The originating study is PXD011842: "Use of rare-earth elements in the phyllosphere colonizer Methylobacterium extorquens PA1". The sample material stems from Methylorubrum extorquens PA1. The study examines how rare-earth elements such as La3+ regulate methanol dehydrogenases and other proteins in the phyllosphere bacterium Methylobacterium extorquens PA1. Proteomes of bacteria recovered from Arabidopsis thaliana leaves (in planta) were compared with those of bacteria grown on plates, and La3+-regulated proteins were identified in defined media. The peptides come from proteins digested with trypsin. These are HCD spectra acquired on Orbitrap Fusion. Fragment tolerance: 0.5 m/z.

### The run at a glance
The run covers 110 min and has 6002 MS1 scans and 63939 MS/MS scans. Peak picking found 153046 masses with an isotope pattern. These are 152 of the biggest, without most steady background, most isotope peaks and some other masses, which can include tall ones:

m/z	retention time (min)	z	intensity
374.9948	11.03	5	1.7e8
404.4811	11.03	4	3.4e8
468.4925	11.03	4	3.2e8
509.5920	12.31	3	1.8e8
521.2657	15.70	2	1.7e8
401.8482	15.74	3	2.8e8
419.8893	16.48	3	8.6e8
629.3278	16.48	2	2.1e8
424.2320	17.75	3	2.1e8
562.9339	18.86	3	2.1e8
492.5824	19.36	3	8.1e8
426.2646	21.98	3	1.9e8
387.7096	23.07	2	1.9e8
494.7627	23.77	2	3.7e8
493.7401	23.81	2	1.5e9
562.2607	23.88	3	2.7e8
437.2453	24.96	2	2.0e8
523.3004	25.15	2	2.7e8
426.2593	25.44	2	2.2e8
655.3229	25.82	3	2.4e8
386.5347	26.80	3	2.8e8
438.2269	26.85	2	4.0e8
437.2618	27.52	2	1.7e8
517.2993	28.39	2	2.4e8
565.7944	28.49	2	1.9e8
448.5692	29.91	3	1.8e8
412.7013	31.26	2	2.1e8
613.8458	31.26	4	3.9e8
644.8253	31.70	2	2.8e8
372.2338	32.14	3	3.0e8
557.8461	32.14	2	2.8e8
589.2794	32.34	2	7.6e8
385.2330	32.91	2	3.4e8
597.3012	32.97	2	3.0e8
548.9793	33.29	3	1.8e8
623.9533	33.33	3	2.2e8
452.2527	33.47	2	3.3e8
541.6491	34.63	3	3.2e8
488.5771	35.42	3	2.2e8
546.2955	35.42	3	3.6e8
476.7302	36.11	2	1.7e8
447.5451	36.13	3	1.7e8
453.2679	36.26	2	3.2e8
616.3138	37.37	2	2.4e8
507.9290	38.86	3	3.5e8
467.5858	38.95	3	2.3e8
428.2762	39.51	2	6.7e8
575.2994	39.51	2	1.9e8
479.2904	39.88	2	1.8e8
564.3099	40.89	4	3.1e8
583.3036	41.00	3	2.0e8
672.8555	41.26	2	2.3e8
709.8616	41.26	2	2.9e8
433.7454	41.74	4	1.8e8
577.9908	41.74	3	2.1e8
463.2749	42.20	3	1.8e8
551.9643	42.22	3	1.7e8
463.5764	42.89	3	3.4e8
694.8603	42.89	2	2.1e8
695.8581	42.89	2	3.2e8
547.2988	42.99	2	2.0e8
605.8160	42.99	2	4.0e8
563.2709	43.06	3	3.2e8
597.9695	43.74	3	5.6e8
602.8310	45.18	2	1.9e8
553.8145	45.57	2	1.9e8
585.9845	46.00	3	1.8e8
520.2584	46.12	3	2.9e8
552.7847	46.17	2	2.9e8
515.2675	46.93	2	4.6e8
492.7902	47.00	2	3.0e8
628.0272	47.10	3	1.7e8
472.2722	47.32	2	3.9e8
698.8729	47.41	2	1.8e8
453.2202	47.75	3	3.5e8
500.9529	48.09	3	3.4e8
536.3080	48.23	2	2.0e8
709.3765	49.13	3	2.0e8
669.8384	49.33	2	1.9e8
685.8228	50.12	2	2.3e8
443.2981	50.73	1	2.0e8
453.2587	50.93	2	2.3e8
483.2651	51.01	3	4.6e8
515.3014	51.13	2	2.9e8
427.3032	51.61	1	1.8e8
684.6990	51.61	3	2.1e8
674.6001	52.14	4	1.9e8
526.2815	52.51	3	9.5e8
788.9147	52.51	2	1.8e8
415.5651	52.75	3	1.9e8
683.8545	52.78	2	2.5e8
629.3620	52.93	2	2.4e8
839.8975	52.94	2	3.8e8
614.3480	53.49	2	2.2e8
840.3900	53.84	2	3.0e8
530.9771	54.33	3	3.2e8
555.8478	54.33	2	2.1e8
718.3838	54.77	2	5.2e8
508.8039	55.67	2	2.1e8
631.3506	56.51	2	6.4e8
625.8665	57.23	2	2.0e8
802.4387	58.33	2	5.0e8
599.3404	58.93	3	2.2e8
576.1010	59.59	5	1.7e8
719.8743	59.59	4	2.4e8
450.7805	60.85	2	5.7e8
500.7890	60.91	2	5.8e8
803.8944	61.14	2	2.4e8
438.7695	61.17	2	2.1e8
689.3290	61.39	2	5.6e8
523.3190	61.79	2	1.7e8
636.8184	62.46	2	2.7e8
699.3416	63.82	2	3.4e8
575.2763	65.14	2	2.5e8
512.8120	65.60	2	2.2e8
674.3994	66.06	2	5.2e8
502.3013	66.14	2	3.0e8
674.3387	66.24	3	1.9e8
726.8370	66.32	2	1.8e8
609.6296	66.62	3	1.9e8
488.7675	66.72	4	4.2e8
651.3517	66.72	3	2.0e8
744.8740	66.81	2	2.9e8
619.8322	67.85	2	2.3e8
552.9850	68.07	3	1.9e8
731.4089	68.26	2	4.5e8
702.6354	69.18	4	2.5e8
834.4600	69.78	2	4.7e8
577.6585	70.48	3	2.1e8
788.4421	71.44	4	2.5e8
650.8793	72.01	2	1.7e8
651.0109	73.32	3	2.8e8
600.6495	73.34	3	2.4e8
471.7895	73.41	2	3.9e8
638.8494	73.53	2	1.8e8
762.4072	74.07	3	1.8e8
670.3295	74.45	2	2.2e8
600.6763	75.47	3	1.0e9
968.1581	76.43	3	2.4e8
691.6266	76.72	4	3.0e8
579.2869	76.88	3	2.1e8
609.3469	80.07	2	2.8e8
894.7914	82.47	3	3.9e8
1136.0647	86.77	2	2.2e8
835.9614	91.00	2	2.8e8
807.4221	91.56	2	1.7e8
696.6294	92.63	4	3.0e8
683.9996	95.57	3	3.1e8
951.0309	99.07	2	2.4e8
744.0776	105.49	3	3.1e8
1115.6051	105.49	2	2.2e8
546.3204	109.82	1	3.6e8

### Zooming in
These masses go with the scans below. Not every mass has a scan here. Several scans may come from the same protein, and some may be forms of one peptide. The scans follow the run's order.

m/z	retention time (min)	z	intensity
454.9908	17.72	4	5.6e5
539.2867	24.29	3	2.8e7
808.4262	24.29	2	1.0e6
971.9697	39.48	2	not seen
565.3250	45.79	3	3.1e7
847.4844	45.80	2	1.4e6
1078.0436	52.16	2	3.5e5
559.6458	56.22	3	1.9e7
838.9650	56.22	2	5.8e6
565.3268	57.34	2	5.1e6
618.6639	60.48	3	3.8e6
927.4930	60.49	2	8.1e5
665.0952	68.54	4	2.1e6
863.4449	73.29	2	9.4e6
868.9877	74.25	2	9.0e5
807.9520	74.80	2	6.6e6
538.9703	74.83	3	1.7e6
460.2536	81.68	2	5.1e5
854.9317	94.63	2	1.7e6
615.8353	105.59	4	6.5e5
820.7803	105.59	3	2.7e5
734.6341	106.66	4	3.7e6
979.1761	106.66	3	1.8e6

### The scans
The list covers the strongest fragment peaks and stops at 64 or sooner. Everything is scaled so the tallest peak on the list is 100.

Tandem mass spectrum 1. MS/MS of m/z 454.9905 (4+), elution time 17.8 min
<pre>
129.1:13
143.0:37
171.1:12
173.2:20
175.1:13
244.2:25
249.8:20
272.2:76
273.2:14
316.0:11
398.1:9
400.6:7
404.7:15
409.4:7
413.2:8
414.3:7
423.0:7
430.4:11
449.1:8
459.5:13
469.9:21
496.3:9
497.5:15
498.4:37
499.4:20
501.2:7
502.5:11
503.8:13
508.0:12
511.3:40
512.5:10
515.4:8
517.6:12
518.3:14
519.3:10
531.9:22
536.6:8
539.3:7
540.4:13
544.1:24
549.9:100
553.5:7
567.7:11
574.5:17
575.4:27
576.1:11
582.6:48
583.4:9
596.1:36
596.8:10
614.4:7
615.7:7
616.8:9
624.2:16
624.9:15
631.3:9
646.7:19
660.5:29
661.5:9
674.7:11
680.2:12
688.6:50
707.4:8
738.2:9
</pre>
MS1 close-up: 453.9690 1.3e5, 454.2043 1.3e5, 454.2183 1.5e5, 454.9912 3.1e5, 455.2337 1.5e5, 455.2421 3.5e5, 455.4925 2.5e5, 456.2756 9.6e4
Potential peptides:
- AVDAGRPRPAAQEPEPR (very high, 99%)
Source protein: MFS transporter (KEC54_17295, A0AAX3WB28, Methylorubrum extorquens)
Assigned peaks:
mz,ion
143.0,a2
171.1,b2
175.1,y1
272.2,y2
496.3,b10^2
498.4,y4
511.3,y14^3
531.9,b11^2
549.9,y15^3
576.1,y10^2
582.6,y16^3
596.1,b12^2
660.5,b13^2

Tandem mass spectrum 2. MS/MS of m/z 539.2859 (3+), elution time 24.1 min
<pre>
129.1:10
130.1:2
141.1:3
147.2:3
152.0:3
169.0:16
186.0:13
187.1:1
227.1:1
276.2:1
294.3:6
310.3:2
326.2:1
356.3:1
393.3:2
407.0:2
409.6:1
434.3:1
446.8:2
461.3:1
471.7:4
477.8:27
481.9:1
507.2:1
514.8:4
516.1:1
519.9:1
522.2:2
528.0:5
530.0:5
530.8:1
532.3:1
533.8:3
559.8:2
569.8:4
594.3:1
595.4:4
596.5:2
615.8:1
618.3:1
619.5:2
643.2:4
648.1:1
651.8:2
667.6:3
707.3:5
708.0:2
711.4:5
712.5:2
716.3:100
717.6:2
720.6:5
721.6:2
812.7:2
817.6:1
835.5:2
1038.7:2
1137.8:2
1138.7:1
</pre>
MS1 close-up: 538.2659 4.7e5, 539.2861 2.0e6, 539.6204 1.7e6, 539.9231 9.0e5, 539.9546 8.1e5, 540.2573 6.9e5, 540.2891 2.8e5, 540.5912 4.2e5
Potential peptides:
- GQPVRKDDTPEVFK (very high, 99%)
Source protein: Adenylate kinase (adk, A9W4R9, Methylorubrum extorquens)
Assigned peaks:
mz,ion
129.1,y1-H2O
147.2,y1
169.0,b2-NH3
186.0,b2
294.3,y2
310.3,y5^2
393.3,y3
477.8,y12^3
522.2,y4
667.6,y11^2
716.3,y12^2
720.6,y6
721.6,y6 iso1

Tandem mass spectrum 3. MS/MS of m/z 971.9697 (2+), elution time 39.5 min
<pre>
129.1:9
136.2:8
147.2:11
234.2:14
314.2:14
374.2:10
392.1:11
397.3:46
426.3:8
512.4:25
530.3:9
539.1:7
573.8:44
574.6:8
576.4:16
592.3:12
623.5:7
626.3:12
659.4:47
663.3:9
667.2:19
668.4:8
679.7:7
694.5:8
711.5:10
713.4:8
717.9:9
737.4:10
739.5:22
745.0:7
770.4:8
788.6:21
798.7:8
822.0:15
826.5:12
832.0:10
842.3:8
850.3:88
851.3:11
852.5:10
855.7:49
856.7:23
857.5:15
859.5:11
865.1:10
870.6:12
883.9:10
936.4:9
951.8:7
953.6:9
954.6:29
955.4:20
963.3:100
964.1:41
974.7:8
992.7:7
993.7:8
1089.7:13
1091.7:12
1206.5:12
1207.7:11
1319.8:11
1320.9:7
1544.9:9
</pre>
Potential peptides: unassigned

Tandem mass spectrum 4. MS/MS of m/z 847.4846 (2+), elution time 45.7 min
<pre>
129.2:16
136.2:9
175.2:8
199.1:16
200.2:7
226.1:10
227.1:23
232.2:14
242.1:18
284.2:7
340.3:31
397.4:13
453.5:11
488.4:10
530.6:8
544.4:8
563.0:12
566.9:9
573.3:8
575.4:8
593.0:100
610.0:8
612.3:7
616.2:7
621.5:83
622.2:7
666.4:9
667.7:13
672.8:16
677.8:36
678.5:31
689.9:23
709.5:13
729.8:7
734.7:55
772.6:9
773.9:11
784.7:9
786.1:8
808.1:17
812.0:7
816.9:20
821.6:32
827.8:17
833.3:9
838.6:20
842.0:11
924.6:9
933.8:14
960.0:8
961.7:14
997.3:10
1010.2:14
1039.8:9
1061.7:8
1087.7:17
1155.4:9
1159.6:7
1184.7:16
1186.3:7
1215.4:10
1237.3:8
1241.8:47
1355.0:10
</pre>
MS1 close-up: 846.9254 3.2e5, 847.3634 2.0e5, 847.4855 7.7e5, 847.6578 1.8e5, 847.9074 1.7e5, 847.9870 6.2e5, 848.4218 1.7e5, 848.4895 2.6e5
Potential peptides:
- IILLGPPGAGKGTQSER (very high, 99%)
Source protein: Adenylate kinase (adk, A9W4R9, Methylorubrum extorquens)
Assigned peaks:
mz,ion
175.2,y1
199.1,a2
227.1,b2
340.3,b3
453.5,b4
544.4,y11^2
593.0,y12^2
621.5,y13^2
677.8,y14^2 or y6
734.7,y15^2
838.6,p-H2O^2
933.8,y9
1087.7,y11
1184.7,y12
1241.8,y13
1355.0,y14

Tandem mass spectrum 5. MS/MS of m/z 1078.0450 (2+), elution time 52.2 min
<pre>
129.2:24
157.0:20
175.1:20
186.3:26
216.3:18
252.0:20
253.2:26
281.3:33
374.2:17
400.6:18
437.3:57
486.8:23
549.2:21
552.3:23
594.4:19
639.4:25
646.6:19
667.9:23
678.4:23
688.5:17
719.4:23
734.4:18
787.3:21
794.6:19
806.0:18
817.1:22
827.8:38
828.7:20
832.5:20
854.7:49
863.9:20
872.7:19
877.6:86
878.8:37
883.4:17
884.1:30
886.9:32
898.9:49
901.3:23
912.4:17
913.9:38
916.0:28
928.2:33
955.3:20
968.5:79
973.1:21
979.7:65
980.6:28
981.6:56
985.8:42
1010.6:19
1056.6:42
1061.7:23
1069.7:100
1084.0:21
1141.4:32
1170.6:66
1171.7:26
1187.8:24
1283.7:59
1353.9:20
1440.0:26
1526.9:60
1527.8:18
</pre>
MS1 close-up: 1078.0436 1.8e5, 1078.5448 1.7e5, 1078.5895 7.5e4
Potential peptides:
- GKITTQSGVLSDNPYGFNTR (very high, 99%)
Source protein: OsmC family protein (KEC54_12980, A0AAX3WQ73, Methylorubrum extorquens)
Assigned peaks:
mz,ion
175.1,y1
186.3,b2
281.3,b3-H2O
400.6,b4
594.4,y5
688.5,a7
854.7,y7
872.7,b9
968.5,y8
985.8,b10 or y18^2
1170.6,y10
1171.7,y10 iso1
1187.8,b12
1283.7,y11
1440.0,y13
1526.9,y14
1527.8,y14 iso1

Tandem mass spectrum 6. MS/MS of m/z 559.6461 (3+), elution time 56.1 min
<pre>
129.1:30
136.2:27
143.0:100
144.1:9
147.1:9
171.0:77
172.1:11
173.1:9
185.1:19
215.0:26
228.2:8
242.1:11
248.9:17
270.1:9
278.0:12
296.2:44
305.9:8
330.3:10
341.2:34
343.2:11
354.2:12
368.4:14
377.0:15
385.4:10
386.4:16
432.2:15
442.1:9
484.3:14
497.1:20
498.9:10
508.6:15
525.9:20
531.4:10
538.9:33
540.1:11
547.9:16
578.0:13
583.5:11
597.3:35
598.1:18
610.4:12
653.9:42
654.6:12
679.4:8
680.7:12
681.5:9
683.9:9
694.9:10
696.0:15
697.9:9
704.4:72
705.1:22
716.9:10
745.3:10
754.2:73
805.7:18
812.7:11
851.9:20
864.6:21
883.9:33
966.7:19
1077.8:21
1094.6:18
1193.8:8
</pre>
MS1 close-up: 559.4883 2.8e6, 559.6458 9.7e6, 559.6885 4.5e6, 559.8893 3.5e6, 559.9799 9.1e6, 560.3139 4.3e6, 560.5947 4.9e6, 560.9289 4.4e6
Potential peptides:
- AVVTLVQDGDGFKVTK (very high, 99%)
Source protein: OsmC family protein (KEC54_12980, A0AAX3WQ73, Methylorubrum extorquens)
Assigned peaks:
mz,ion
143.0,a2
147.1,y1
171.0,b2
330.3,y3-NH3
538.9,y10-H2O^2
547.9,y10^2
583.5,b6
597.3,y11^2
653.9,y12^2
679.4,y6
704.4,y13^2
754.2,y14^2
883.9,b9
966.7,y9
1094.6,y10
1193.8,y11

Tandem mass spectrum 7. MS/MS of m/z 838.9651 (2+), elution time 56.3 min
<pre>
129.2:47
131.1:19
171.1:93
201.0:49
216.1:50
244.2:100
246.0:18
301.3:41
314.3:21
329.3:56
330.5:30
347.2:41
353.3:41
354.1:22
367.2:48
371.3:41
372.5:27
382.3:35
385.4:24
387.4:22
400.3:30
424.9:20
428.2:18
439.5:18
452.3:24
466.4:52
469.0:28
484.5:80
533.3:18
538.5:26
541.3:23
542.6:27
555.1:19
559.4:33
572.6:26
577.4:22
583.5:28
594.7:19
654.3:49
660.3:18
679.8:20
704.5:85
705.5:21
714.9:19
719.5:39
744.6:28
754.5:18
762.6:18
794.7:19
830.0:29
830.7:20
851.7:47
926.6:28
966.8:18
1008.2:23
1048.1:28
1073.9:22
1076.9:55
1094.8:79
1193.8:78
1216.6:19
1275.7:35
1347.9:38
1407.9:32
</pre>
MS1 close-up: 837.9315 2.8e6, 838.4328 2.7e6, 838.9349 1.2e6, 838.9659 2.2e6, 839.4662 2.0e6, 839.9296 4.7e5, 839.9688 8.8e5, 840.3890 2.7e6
The same neutral mass as scan 6, in a different charge state and at about the same time. Recurring here: that scan's b2, b6, y9, y10, y11, y12^2 and y13^2.
Potential peptides:
- AVVTLVQDGDGFKVTK (very high, 99%)
Source protein: OsmC family protein (KEC54_12980, A0AAX3WQ73, Methylorubrum extorquens)
Assigned peaks:
mz,ion
129.2,y1-H2O
171.1,b2
347.2,y3
353.3,b4-H2O
371.3,b4
466.4,b5-H2O
484.5,b5
583.5,b6
654.3,y12^2
704.5,y13^2
794.7,y7 or y15-H2O^2
830.0,p-H2O^2
851.7,y8
966.8,y9
1094.8,y10
1193.8,y11
1407.9,y13

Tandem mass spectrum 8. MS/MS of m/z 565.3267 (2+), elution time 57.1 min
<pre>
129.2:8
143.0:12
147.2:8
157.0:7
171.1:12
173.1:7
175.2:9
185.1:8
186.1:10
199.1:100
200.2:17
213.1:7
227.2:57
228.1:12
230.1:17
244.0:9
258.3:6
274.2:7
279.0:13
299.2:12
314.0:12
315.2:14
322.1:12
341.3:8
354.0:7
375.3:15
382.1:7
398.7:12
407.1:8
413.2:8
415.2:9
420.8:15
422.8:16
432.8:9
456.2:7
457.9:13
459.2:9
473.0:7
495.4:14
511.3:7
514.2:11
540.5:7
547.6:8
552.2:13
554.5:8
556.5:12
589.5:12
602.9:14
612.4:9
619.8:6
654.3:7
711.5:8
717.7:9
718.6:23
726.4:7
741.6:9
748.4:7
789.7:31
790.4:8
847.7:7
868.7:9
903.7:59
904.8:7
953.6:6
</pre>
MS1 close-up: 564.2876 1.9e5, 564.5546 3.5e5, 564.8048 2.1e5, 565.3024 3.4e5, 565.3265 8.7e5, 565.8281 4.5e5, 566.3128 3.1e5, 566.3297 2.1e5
Potential peptides:
- LLNAEITLDK (very high, 99%)
Source protein: OsmC family protein (KEC54_12980, A0AAX3WQ73, Methylorubrum extorquens)
Assigned peaks:
mz,ion
129.2,y1-H2O
147.2,y1
199.1,a2
227.2,b2
341.3,b3
375.3,y3
556.5,p-H2O^2
589.5,y5
718.6,y6
789.7,y7
868.7,b8
903.7,y8
904.8,y8 iso1

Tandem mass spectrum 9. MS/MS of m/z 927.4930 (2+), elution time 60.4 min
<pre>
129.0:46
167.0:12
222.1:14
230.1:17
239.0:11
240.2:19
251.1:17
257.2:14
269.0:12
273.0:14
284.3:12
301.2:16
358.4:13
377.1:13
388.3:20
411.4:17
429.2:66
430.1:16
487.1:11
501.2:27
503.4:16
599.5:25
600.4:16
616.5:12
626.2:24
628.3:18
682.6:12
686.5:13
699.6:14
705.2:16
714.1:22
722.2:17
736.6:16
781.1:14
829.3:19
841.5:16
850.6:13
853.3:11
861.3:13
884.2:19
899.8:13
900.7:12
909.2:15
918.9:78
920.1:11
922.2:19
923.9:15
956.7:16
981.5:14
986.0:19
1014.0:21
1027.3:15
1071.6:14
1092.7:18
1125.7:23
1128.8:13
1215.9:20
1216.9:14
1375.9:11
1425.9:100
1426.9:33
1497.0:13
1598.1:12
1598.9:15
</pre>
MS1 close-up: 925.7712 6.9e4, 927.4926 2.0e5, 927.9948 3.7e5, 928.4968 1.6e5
Potential peptides:
- KQTAPLSDYYAGTGLLR (very high, 99%)
Source protein: Adenylate kinase (adk, A9W4R9, Methylorubrum extorquens)
Assigned peaks:
mz,ion
240.2,b2-NH3
257.2,b2
358.4,b3
411.4,b4-H2O
429.2,b4
430.1,b4 iso1
599.5,y6-NH3 or y11-H2O^2
616.5,y6
841.5,b8
850.6,y8
918.9,p-H2O^2
1014.0,y9
1128.8,y10
1215.9,y11
1216.9,y11 iso1
1425.9,y13
1426.9,y13 iso1
1497.0,y14
1598.1,y15
1598.9,y15 iso1

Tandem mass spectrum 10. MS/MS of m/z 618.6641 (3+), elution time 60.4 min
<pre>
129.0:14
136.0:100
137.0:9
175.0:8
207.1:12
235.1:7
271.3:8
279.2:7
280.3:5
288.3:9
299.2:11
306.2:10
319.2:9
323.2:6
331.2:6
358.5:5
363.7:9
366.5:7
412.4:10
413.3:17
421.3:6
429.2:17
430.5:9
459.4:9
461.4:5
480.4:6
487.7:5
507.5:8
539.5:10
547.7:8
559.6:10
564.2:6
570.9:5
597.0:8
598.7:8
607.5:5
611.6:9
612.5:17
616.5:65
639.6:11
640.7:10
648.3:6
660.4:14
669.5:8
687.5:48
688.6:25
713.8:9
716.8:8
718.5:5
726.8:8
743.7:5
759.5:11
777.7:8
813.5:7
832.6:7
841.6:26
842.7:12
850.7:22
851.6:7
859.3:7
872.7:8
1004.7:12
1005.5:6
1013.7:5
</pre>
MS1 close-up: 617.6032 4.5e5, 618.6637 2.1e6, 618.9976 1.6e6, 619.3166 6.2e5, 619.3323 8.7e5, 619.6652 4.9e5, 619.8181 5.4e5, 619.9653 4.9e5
Same neutral mass as scan 9, in a different charge state and at about the same time. Shared peaks include scan 9's b3, b8, y6, y8 and y9.
Potential peptides:
- KQTAPLSDYYAGTGLLR (very high, 99%)
Source protein: Adenylate kinase (adk, A9W4R9, Methylorubrum extorquens)
Assigned peaks:
mz,ion
271.3,y2-NH3
288.3,y2
358.5,b3
412.4,b8-H2O^2 or b4-NH3
421.3,b8^2
507.5,y9^2
559.6,y5
616.5,y6
639.6,b6 or b12-H2O^2
669.5,y7-H2O
687.5,y7
688.6,y7 iso1
713.8,y13^2
718.5,b14-H2O^2
841.6,b8
842.7,b8 iso1
850.7,y8
851.6,y8 iso1
1004.7,b9
1005.5,b9 iso1
1013.7,y9

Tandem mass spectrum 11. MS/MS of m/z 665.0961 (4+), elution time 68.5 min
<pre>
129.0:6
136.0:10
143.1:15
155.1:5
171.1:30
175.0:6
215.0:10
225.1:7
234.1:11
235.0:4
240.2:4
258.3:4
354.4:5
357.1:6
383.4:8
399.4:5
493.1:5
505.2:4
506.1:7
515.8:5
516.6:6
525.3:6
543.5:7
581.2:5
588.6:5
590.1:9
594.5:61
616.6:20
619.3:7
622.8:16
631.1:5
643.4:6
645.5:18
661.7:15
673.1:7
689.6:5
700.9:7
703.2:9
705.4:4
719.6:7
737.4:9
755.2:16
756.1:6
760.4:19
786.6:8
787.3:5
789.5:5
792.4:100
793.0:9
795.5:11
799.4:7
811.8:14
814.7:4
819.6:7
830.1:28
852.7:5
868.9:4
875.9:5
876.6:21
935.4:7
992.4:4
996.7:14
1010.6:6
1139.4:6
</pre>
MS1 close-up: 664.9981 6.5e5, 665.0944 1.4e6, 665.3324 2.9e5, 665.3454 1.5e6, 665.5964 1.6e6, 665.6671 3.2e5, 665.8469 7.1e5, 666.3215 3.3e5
Potential peptides:
- AVIPGIDGAKFDELAGNAEKGC[Carbamidomethyl]PISK (very high, 99%)
Source protein: OsmC family protein (KEC54_12980, A0AAX3WQ73, Methylorubrum extorquens)
Assigned peaks:
mz,ion
143.1,a2
171.1,b2
234.1,y2
643.4,y6-H2O
673.1,y13^2
703.2,y20^3
737.4,y14^2
789.5,y7
792.4,y23^3
830.1,y24^3
996.7,y19^2

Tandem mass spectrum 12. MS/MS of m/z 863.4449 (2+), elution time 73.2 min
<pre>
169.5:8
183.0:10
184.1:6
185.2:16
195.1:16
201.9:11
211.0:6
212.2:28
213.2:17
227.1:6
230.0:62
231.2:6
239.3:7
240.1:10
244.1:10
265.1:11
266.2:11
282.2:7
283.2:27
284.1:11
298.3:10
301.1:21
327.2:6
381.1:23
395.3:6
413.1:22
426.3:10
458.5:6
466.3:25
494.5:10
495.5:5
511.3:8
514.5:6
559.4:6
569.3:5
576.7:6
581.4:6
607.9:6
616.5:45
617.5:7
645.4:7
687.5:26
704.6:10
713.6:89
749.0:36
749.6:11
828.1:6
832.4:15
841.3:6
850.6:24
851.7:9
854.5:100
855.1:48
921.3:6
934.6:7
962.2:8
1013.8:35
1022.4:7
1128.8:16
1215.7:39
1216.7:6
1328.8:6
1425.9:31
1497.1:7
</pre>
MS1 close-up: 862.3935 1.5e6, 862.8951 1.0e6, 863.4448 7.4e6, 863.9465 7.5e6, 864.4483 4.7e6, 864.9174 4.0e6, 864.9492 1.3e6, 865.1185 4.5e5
Against scan 10, this peptide measures about 128.10 Da lighter. Recurring here: scan 10's y5, y6, y7, y8 and y9. Shifted by that mass: that scan's b3 to 230.0 (b2 here).
Potential peptides:
- QTAPLSDYYAGTGLLR (very high, 99%)
Source protein: Adenylate kinase (adk, A9W4R9, Methylorubrum extorquens)
Assigned peaks:
mz,ion
212.2,b2-H2O
230.0,b2
283.2,b3-H2O
301.1,b3
381.1,b4-NH3
458.5,y4
494.5,b5-NH3
511.3,b5
559.4,y5
581.4,b6-NH3
616.5,y6
617.5,y6 iso1
687.5,y7
704.6,y13-H2O^2
713.6,b7 or y13^2
749.0,y14^2
850.6,y8
851.7,y8 iso1
854.5,p-H2O^2
1013.8,y9
1022.4,b9-NH3
1128.8,y10
1215.7,y11
1216.7,y11 iso1
1328.8,y12
1425.9,y13
1497.1,y14

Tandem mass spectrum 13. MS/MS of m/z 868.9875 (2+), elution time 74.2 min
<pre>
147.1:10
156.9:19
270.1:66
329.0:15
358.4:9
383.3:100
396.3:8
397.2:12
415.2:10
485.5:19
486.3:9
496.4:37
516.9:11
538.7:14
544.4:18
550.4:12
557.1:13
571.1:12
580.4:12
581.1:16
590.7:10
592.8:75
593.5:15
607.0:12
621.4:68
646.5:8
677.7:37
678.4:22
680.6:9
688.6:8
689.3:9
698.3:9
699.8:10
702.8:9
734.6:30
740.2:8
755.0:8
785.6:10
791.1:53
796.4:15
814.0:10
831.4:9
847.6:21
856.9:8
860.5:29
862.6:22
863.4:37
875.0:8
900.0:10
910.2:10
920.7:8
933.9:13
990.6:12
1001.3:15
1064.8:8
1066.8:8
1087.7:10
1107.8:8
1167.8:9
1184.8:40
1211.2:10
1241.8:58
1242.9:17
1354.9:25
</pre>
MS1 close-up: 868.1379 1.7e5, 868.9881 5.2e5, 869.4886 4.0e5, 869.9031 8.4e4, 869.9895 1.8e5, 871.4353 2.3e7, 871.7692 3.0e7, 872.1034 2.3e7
Against scan 4, this peptide measures about 43.01 Da heavier. The peaks in common include that scan's y11, y11^2, y12, y12^2, y13, y13^2, y14 and y15^2. Shifted by that mass: that scan's b2 to 270.1, b3 to 383.3, b4 to 496.4.
Potential peptides:
- [Carbamyl]-IILLGPPGAGKGTQSER (high, 90%)
Source protein: Adenylate kinase (adk, A9W4R9, Methylorubrum extorquens)
Assigned peaks:
mz,ion
270.1,b2
383.3,b3
496.4,b4
544.4,y11^2
592.8,y12^2
621.4,y13^2
677.7,y6
734.6,y15^2
791.1,y16^2
862.6,y8
990.6,y10
1087.7,y11
1167.8,y12-NH3
1184.8,y12
1241.8,y13
1242.9,y13 iso1
1354.9,y14

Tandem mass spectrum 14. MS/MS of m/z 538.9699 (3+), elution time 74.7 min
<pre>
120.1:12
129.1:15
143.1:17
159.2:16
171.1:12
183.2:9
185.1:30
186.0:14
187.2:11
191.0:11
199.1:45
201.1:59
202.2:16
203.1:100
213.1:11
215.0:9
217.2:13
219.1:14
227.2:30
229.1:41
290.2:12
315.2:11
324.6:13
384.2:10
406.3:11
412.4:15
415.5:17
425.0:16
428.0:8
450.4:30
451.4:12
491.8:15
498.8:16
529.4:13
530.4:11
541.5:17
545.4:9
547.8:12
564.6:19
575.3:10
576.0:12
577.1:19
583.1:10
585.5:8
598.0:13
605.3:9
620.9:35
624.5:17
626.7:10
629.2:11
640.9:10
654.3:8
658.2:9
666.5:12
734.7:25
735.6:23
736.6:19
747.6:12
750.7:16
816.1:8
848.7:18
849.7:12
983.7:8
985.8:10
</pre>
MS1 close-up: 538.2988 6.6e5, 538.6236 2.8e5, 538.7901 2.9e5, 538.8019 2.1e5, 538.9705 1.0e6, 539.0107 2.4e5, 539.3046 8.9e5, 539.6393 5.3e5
Potential peptides:
- LLNAEITLDKTLSPS (very high, 98%)
Source protein: a variant or close relative of OsmC family protein (KEC54_12980, A0AAX3WQ73, Methylorubrum extorquens)
Assigned peaks:
mz,ion
185.1,y2-H2O
199.1,a2
203.1,y2
227.2,b2
290.2,y3
412.4,b4
541.5,b5
747.6,y7
983.7,b9

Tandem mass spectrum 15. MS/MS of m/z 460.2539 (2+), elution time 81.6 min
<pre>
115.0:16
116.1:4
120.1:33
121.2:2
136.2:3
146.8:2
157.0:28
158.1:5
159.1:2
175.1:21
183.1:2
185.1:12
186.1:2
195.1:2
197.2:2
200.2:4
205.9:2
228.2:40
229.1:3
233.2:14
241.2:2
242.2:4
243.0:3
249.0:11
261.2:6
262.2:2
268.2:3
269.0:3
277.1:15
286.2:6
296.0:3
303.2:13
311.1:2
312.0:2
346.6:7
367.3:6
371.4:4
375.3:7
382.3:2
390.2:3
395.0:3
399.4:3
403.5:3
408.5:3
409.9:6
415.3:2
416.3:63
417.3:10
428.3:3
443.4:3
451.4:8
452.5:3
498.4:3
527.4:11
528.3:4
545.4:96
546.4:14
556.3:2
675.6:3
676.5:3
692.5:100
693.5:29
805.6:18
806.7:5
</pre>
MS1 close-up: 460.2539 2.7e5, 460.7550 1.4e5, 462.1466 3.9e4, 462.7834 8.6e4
Potential peptides:
- AGVFEAGLR (very high, 98%)
Source protein: Uncharacterized protein (Mchl_5563, B7L391, Methylorubrum extorquens)
Assigned peaks:
mz,ion
120.1,imm. F
175.1,y1
200.2,a3
228.2,b3
375.3,b4
416.3,y4
417.3,y4 iso1
527.4,y5-H2O
545.4,y5
546.4,y5 iso1
692.5,y6
693.5,y6 iso1

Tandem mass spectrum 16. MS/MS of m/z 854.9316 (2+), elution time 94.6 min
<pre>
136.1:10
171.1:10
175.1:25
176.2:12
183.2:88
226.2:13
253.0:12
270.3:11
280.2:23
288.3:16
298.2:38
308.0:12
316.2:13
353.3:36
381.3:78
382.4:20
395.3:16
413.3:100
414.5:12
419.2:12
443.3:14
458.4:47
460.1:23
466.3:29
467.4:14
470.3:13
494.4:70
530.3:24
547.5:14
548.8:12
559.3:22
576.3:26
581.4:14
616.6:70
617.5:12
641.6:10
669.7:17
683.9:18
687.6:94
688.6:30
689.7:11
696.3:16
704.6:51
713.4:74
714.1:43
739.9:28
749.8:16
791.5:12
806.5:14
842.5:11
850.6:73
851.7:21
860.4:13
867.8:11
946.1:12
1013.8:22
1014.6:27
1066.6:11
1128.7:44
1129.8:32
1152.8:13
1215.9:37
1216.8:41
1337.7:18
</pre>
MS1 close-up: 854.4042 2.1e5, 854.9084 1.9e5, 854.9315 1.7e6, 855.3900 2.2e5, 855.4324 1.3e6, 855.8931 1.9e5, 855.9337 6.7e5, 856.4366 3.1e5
Relative to scan 12, the neutral mass is about 17.03 Da lighter. The peaks in common include scan 12's y4, y5, y6, y7, y8, y9, y10 and y11. Moved by the same mass: that scan's b5 to 494.4.
Potential peptides:
- [Gln->pyro-Glu]-QTAPLSDYYAGTGLLR (very high, 99%)
Source protein: Adenylate kinase (adk, A9W4R9, Methylorubrum extorquens)
Assigned peaks:
mz,ion
136.1,imm. Y
270.3,y2-H2O
288.3,y2
381.3,b4
382.4,b4 iso1
458.4,y4
466.3,a5
494.4,b5
559.3,y5
581.4,b6
616.6,y6
617.5,y6 iso1
687.6,y7
688.6,y7 iso1
713.4,y13^2
842.5,b8-NH3
850.6,y8
851.7,y8 iso1
1013.8,y9
1128.7,y10
1129.8,y10 iso1
1215.9,y11

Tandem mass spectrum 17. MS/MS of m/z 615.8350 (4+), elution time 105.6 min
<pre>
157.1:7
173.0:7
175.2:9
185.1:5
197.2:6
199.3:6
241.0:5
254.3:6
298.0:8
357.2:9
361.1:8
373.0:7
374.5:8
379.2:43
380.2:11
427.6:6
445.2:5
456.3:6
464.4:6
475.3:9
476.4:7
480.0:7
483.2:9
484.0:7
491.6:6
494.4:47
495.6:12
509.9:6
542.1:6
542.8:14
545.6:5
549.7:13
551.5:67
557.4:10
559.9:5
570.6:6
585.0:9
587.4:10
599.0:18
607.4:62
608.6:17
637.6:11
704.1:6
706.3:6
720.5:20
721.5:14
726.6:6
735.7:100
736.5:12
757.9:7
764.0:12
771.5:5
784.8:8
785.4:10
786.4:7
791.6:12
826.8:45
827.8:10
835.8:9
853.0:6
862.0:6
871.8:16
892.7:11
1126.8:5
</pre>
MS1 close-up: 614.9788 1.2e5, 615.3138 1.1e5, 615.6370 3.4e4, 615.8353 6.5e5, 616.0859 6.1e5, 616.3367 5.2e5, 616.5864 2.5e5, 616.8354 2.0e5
Potential peptides:
- KIDGMKPIDVVTGDVTALLDGFR (very high, 99%)
Source protein: Adenylate kinase (adk, A9W4R9, Methylorubrum extorquens)
Assigned peaks:
mz,ion
157.1,y1-H2O
175.2,y1
357.2,b3
361.1,y6^2
379.2,y3
380.2,y3 iso1
494.4,y4
495.6,y4 iso1
549.7,b10^2
557.4,b16^3
599.0,b11^2
607.4,y5
608.6,y5 iso1
720.5,y6
726.6,b14-H2O^2
735.7,b14^2
791.6,y7
826.8,b16-H2O^2
835.8,b16^2
892.7,y8

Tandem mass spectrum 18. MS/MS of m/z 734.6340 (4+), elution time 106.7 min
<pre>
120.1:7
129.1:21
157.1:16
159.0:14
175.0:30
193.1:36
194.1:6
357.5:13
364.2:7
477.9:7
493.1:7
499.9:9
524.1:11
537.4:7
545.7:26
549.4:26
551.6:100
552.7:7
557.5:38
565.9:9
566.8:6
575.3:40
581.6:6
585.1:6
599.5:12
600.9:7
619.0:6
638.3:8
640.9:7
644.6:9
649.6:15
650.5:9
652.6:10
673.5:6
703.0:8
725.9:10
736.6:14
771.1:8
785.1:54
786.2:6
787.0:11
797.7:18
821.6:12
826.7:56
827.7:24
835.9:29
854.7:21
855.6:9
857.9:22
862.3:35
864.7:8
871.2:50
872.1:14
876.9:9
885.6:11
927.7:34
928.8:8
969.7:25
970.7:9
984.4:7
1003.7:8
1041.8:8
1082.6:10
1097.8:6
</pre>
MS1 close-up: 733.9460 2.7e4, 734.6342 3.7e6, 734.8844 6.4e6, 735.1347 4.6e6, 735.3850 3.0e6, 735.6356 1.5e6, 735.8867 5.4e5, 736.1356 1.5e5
Against scan 17, the neutral mass is about 475.20 Da heavier. The peaks in common include scan 17's b3, b10^2 and b16^2. Shifted by that mass: scan 17's y3 to 854.7 (y8 here), y4 to 969.7 (y9 here), y5 to 1082.6 (y10 here).
Potential peptides:
- KIDGMKPIDVVTGDVTALLDGFRETASS (very high, 99%)
Source protein: Adenylate kinase (adk, A9W4R9, Methylorubrum extorquens)
Assigned peaks:
mz,ion
193.1,y2
357.5,b3
545.7,b5
549.4,b10^2
649.6,b12^2
673.5,b6
785.1,b15^2
797.7,y7
826.7,b16-H2O^2
835.9,b16^2
854.7,y8
855.6,y8 iso1
862.3,b17-H2O^2 or y17-NH3^2
927.7,b18^2
969.7,y9
970.7,y9 iso1
984.4,b19^2
1041.8,b20^2
1082.6,y10
1097.8,b10

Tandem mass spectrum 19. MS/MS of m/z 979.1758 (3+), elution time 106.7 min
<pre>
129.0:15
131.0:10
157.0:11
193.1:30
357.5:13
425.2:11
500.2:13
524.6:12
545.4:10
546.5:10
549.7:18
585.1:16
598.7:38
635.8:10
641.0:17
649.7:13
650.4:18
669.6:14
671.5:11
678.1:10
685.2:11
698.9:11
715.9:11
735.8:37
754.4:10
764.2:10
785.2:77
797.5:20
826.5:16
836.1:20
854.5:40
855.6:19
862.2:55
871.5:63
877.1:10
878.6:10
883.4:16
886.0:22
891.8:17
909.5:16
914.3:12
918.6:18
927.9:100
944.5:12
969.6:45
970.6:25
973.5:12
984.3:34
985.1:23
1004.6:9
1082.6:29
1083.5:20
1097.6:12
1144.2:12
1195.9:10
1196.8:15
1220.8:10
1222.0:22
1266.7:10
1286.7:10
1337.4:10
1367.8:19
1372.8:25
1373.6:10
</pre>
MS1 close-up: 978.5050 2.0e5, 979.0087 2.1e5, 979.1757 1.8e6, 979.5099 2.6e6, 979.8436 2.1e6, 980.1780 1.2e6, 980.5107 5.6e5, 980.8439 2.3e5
The same neutral mass as scan 18, at another charge and at about the same time. Recurring here: that scan's b12^2, b15^2, b18^2, b19^2, y2, y7, y8 and y10.
Potential peptides:
- KIDGMKPIDVVTGDVTALLDGFRETASS (very high, 99%)
Source protein: Adenylate kinase (adk, A9W4R9, Methylorubrum extorquens)
Assigned peaks:
mz,ion
193.1,y2
545.4,b5
598.7,y11^2 or b11^2
649.7,b12^2
650.4,y6
678.1,b13^2
735.8,b14^2
785.2,b15^2
797.5,y7
854.5,y8
855.6,y8 iso1
918.6,b18-H2O^2
927.9,b18^2
944.5,b27^3
969.6,y9 or y19^2
973.5,p-H2O^3
984.3,b19^2
1082.6,y10
1083.5,y10 iso1
1097.6,b10
1196.8,b11
1222.0,b23^2
1266.7,y12
1367.8,y13

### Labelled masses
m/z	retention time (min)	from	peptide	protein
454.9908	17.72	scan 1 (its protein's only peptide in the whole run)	AVDAGRPRPAAQEPEPR	MFS transporter (A0AAX3WB28) (rests on one peptide)
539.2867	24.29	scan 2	GQPVRKDDTPEVFK	adk
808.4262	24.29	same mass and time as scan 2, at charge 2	GQPVRKDDTPEVFK	adk
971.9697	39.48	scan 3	unlabelled	-
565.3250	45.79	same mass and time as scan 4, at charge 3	IILLGPPGAGKGTQSER	adk
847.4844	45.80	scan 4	IILLGPPGAGKGTQSER	adk
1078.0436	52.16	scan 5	GKITTQSGVLSDNPYGFNTR	OsmC family protein (A0AAX3WQ73)
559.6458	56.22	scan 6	AVVTLVQDGDGFKVTK	OsmC family protein (A0AAX3WQ73)
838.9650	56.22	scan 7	AVVTLVQDGDGFKVTK	OsmC family protein (A0AAX3WQ73)
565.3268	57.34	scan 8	LLNAEITLDK	OsmC family protein (A0AAX3WQ73)
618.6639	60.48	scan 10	KQTAPLSDYYAGTGLLR	adk
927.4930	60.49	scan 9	KQTAPLSDYYAGTGLLR	adk
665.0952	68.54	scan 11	AVIPGIDGAKFDELAGNAEKGC[Carbamidomethyl]PISK	OsmC family protein (A0AAX3WQ73)
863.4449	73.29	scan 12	QTAPLSDYYAGTGLLR	adk
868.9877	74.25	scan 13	[Carbamyl]-IILLGPPGAGKGTQSER	adk
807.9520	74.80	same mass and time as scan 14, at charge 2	LLNAEITLDKTLSPS	a variant or close relative of OsmC family protein (A0AAX3WQ73)
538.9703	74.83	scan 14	LLNAEITLDKTLSPS	a variant or close relative of OsmC family protein (A0AAX3WQ73)
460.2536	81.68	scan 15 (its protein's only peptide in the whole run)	AGVFEAGLR	Uncharacterized protein (B7L391) (rests on one peptide)
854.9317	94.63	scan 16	[Gln->pyro-Glu]-QTAPLSDYYAGTGLLR	adk
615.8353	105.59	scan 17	KIDGMKPIDVVTGDVTALLDGFR	adk
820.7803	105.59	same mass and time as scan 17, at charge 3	KIDGMKPIDVVTGDVTALLDGFR	adk
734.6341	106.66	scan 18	KIDGMKPIDVVTGDVTALLDGFRETASS	adk
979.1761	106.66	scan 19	KIDGMKPIDVVTGDVTALLDGFRETASS	adk

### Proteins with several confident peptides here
- Scans 2, 4, 9, 10, 12, 13, 16, 17, 18 and 19: 6 peptides of Adenylate kinase (adk, A9W4R9, Methylorubrum extorquens). These scans cover residues 3-19, 135-148 and 156-200 of its 200 residues.
- Scans 5, 6, 7, 8, 11 and 14: 5 peptides of OsmC family protein (KEC54_12980, A0AAX3WQ73, Methylorubrum extorquens) or of its close relatives.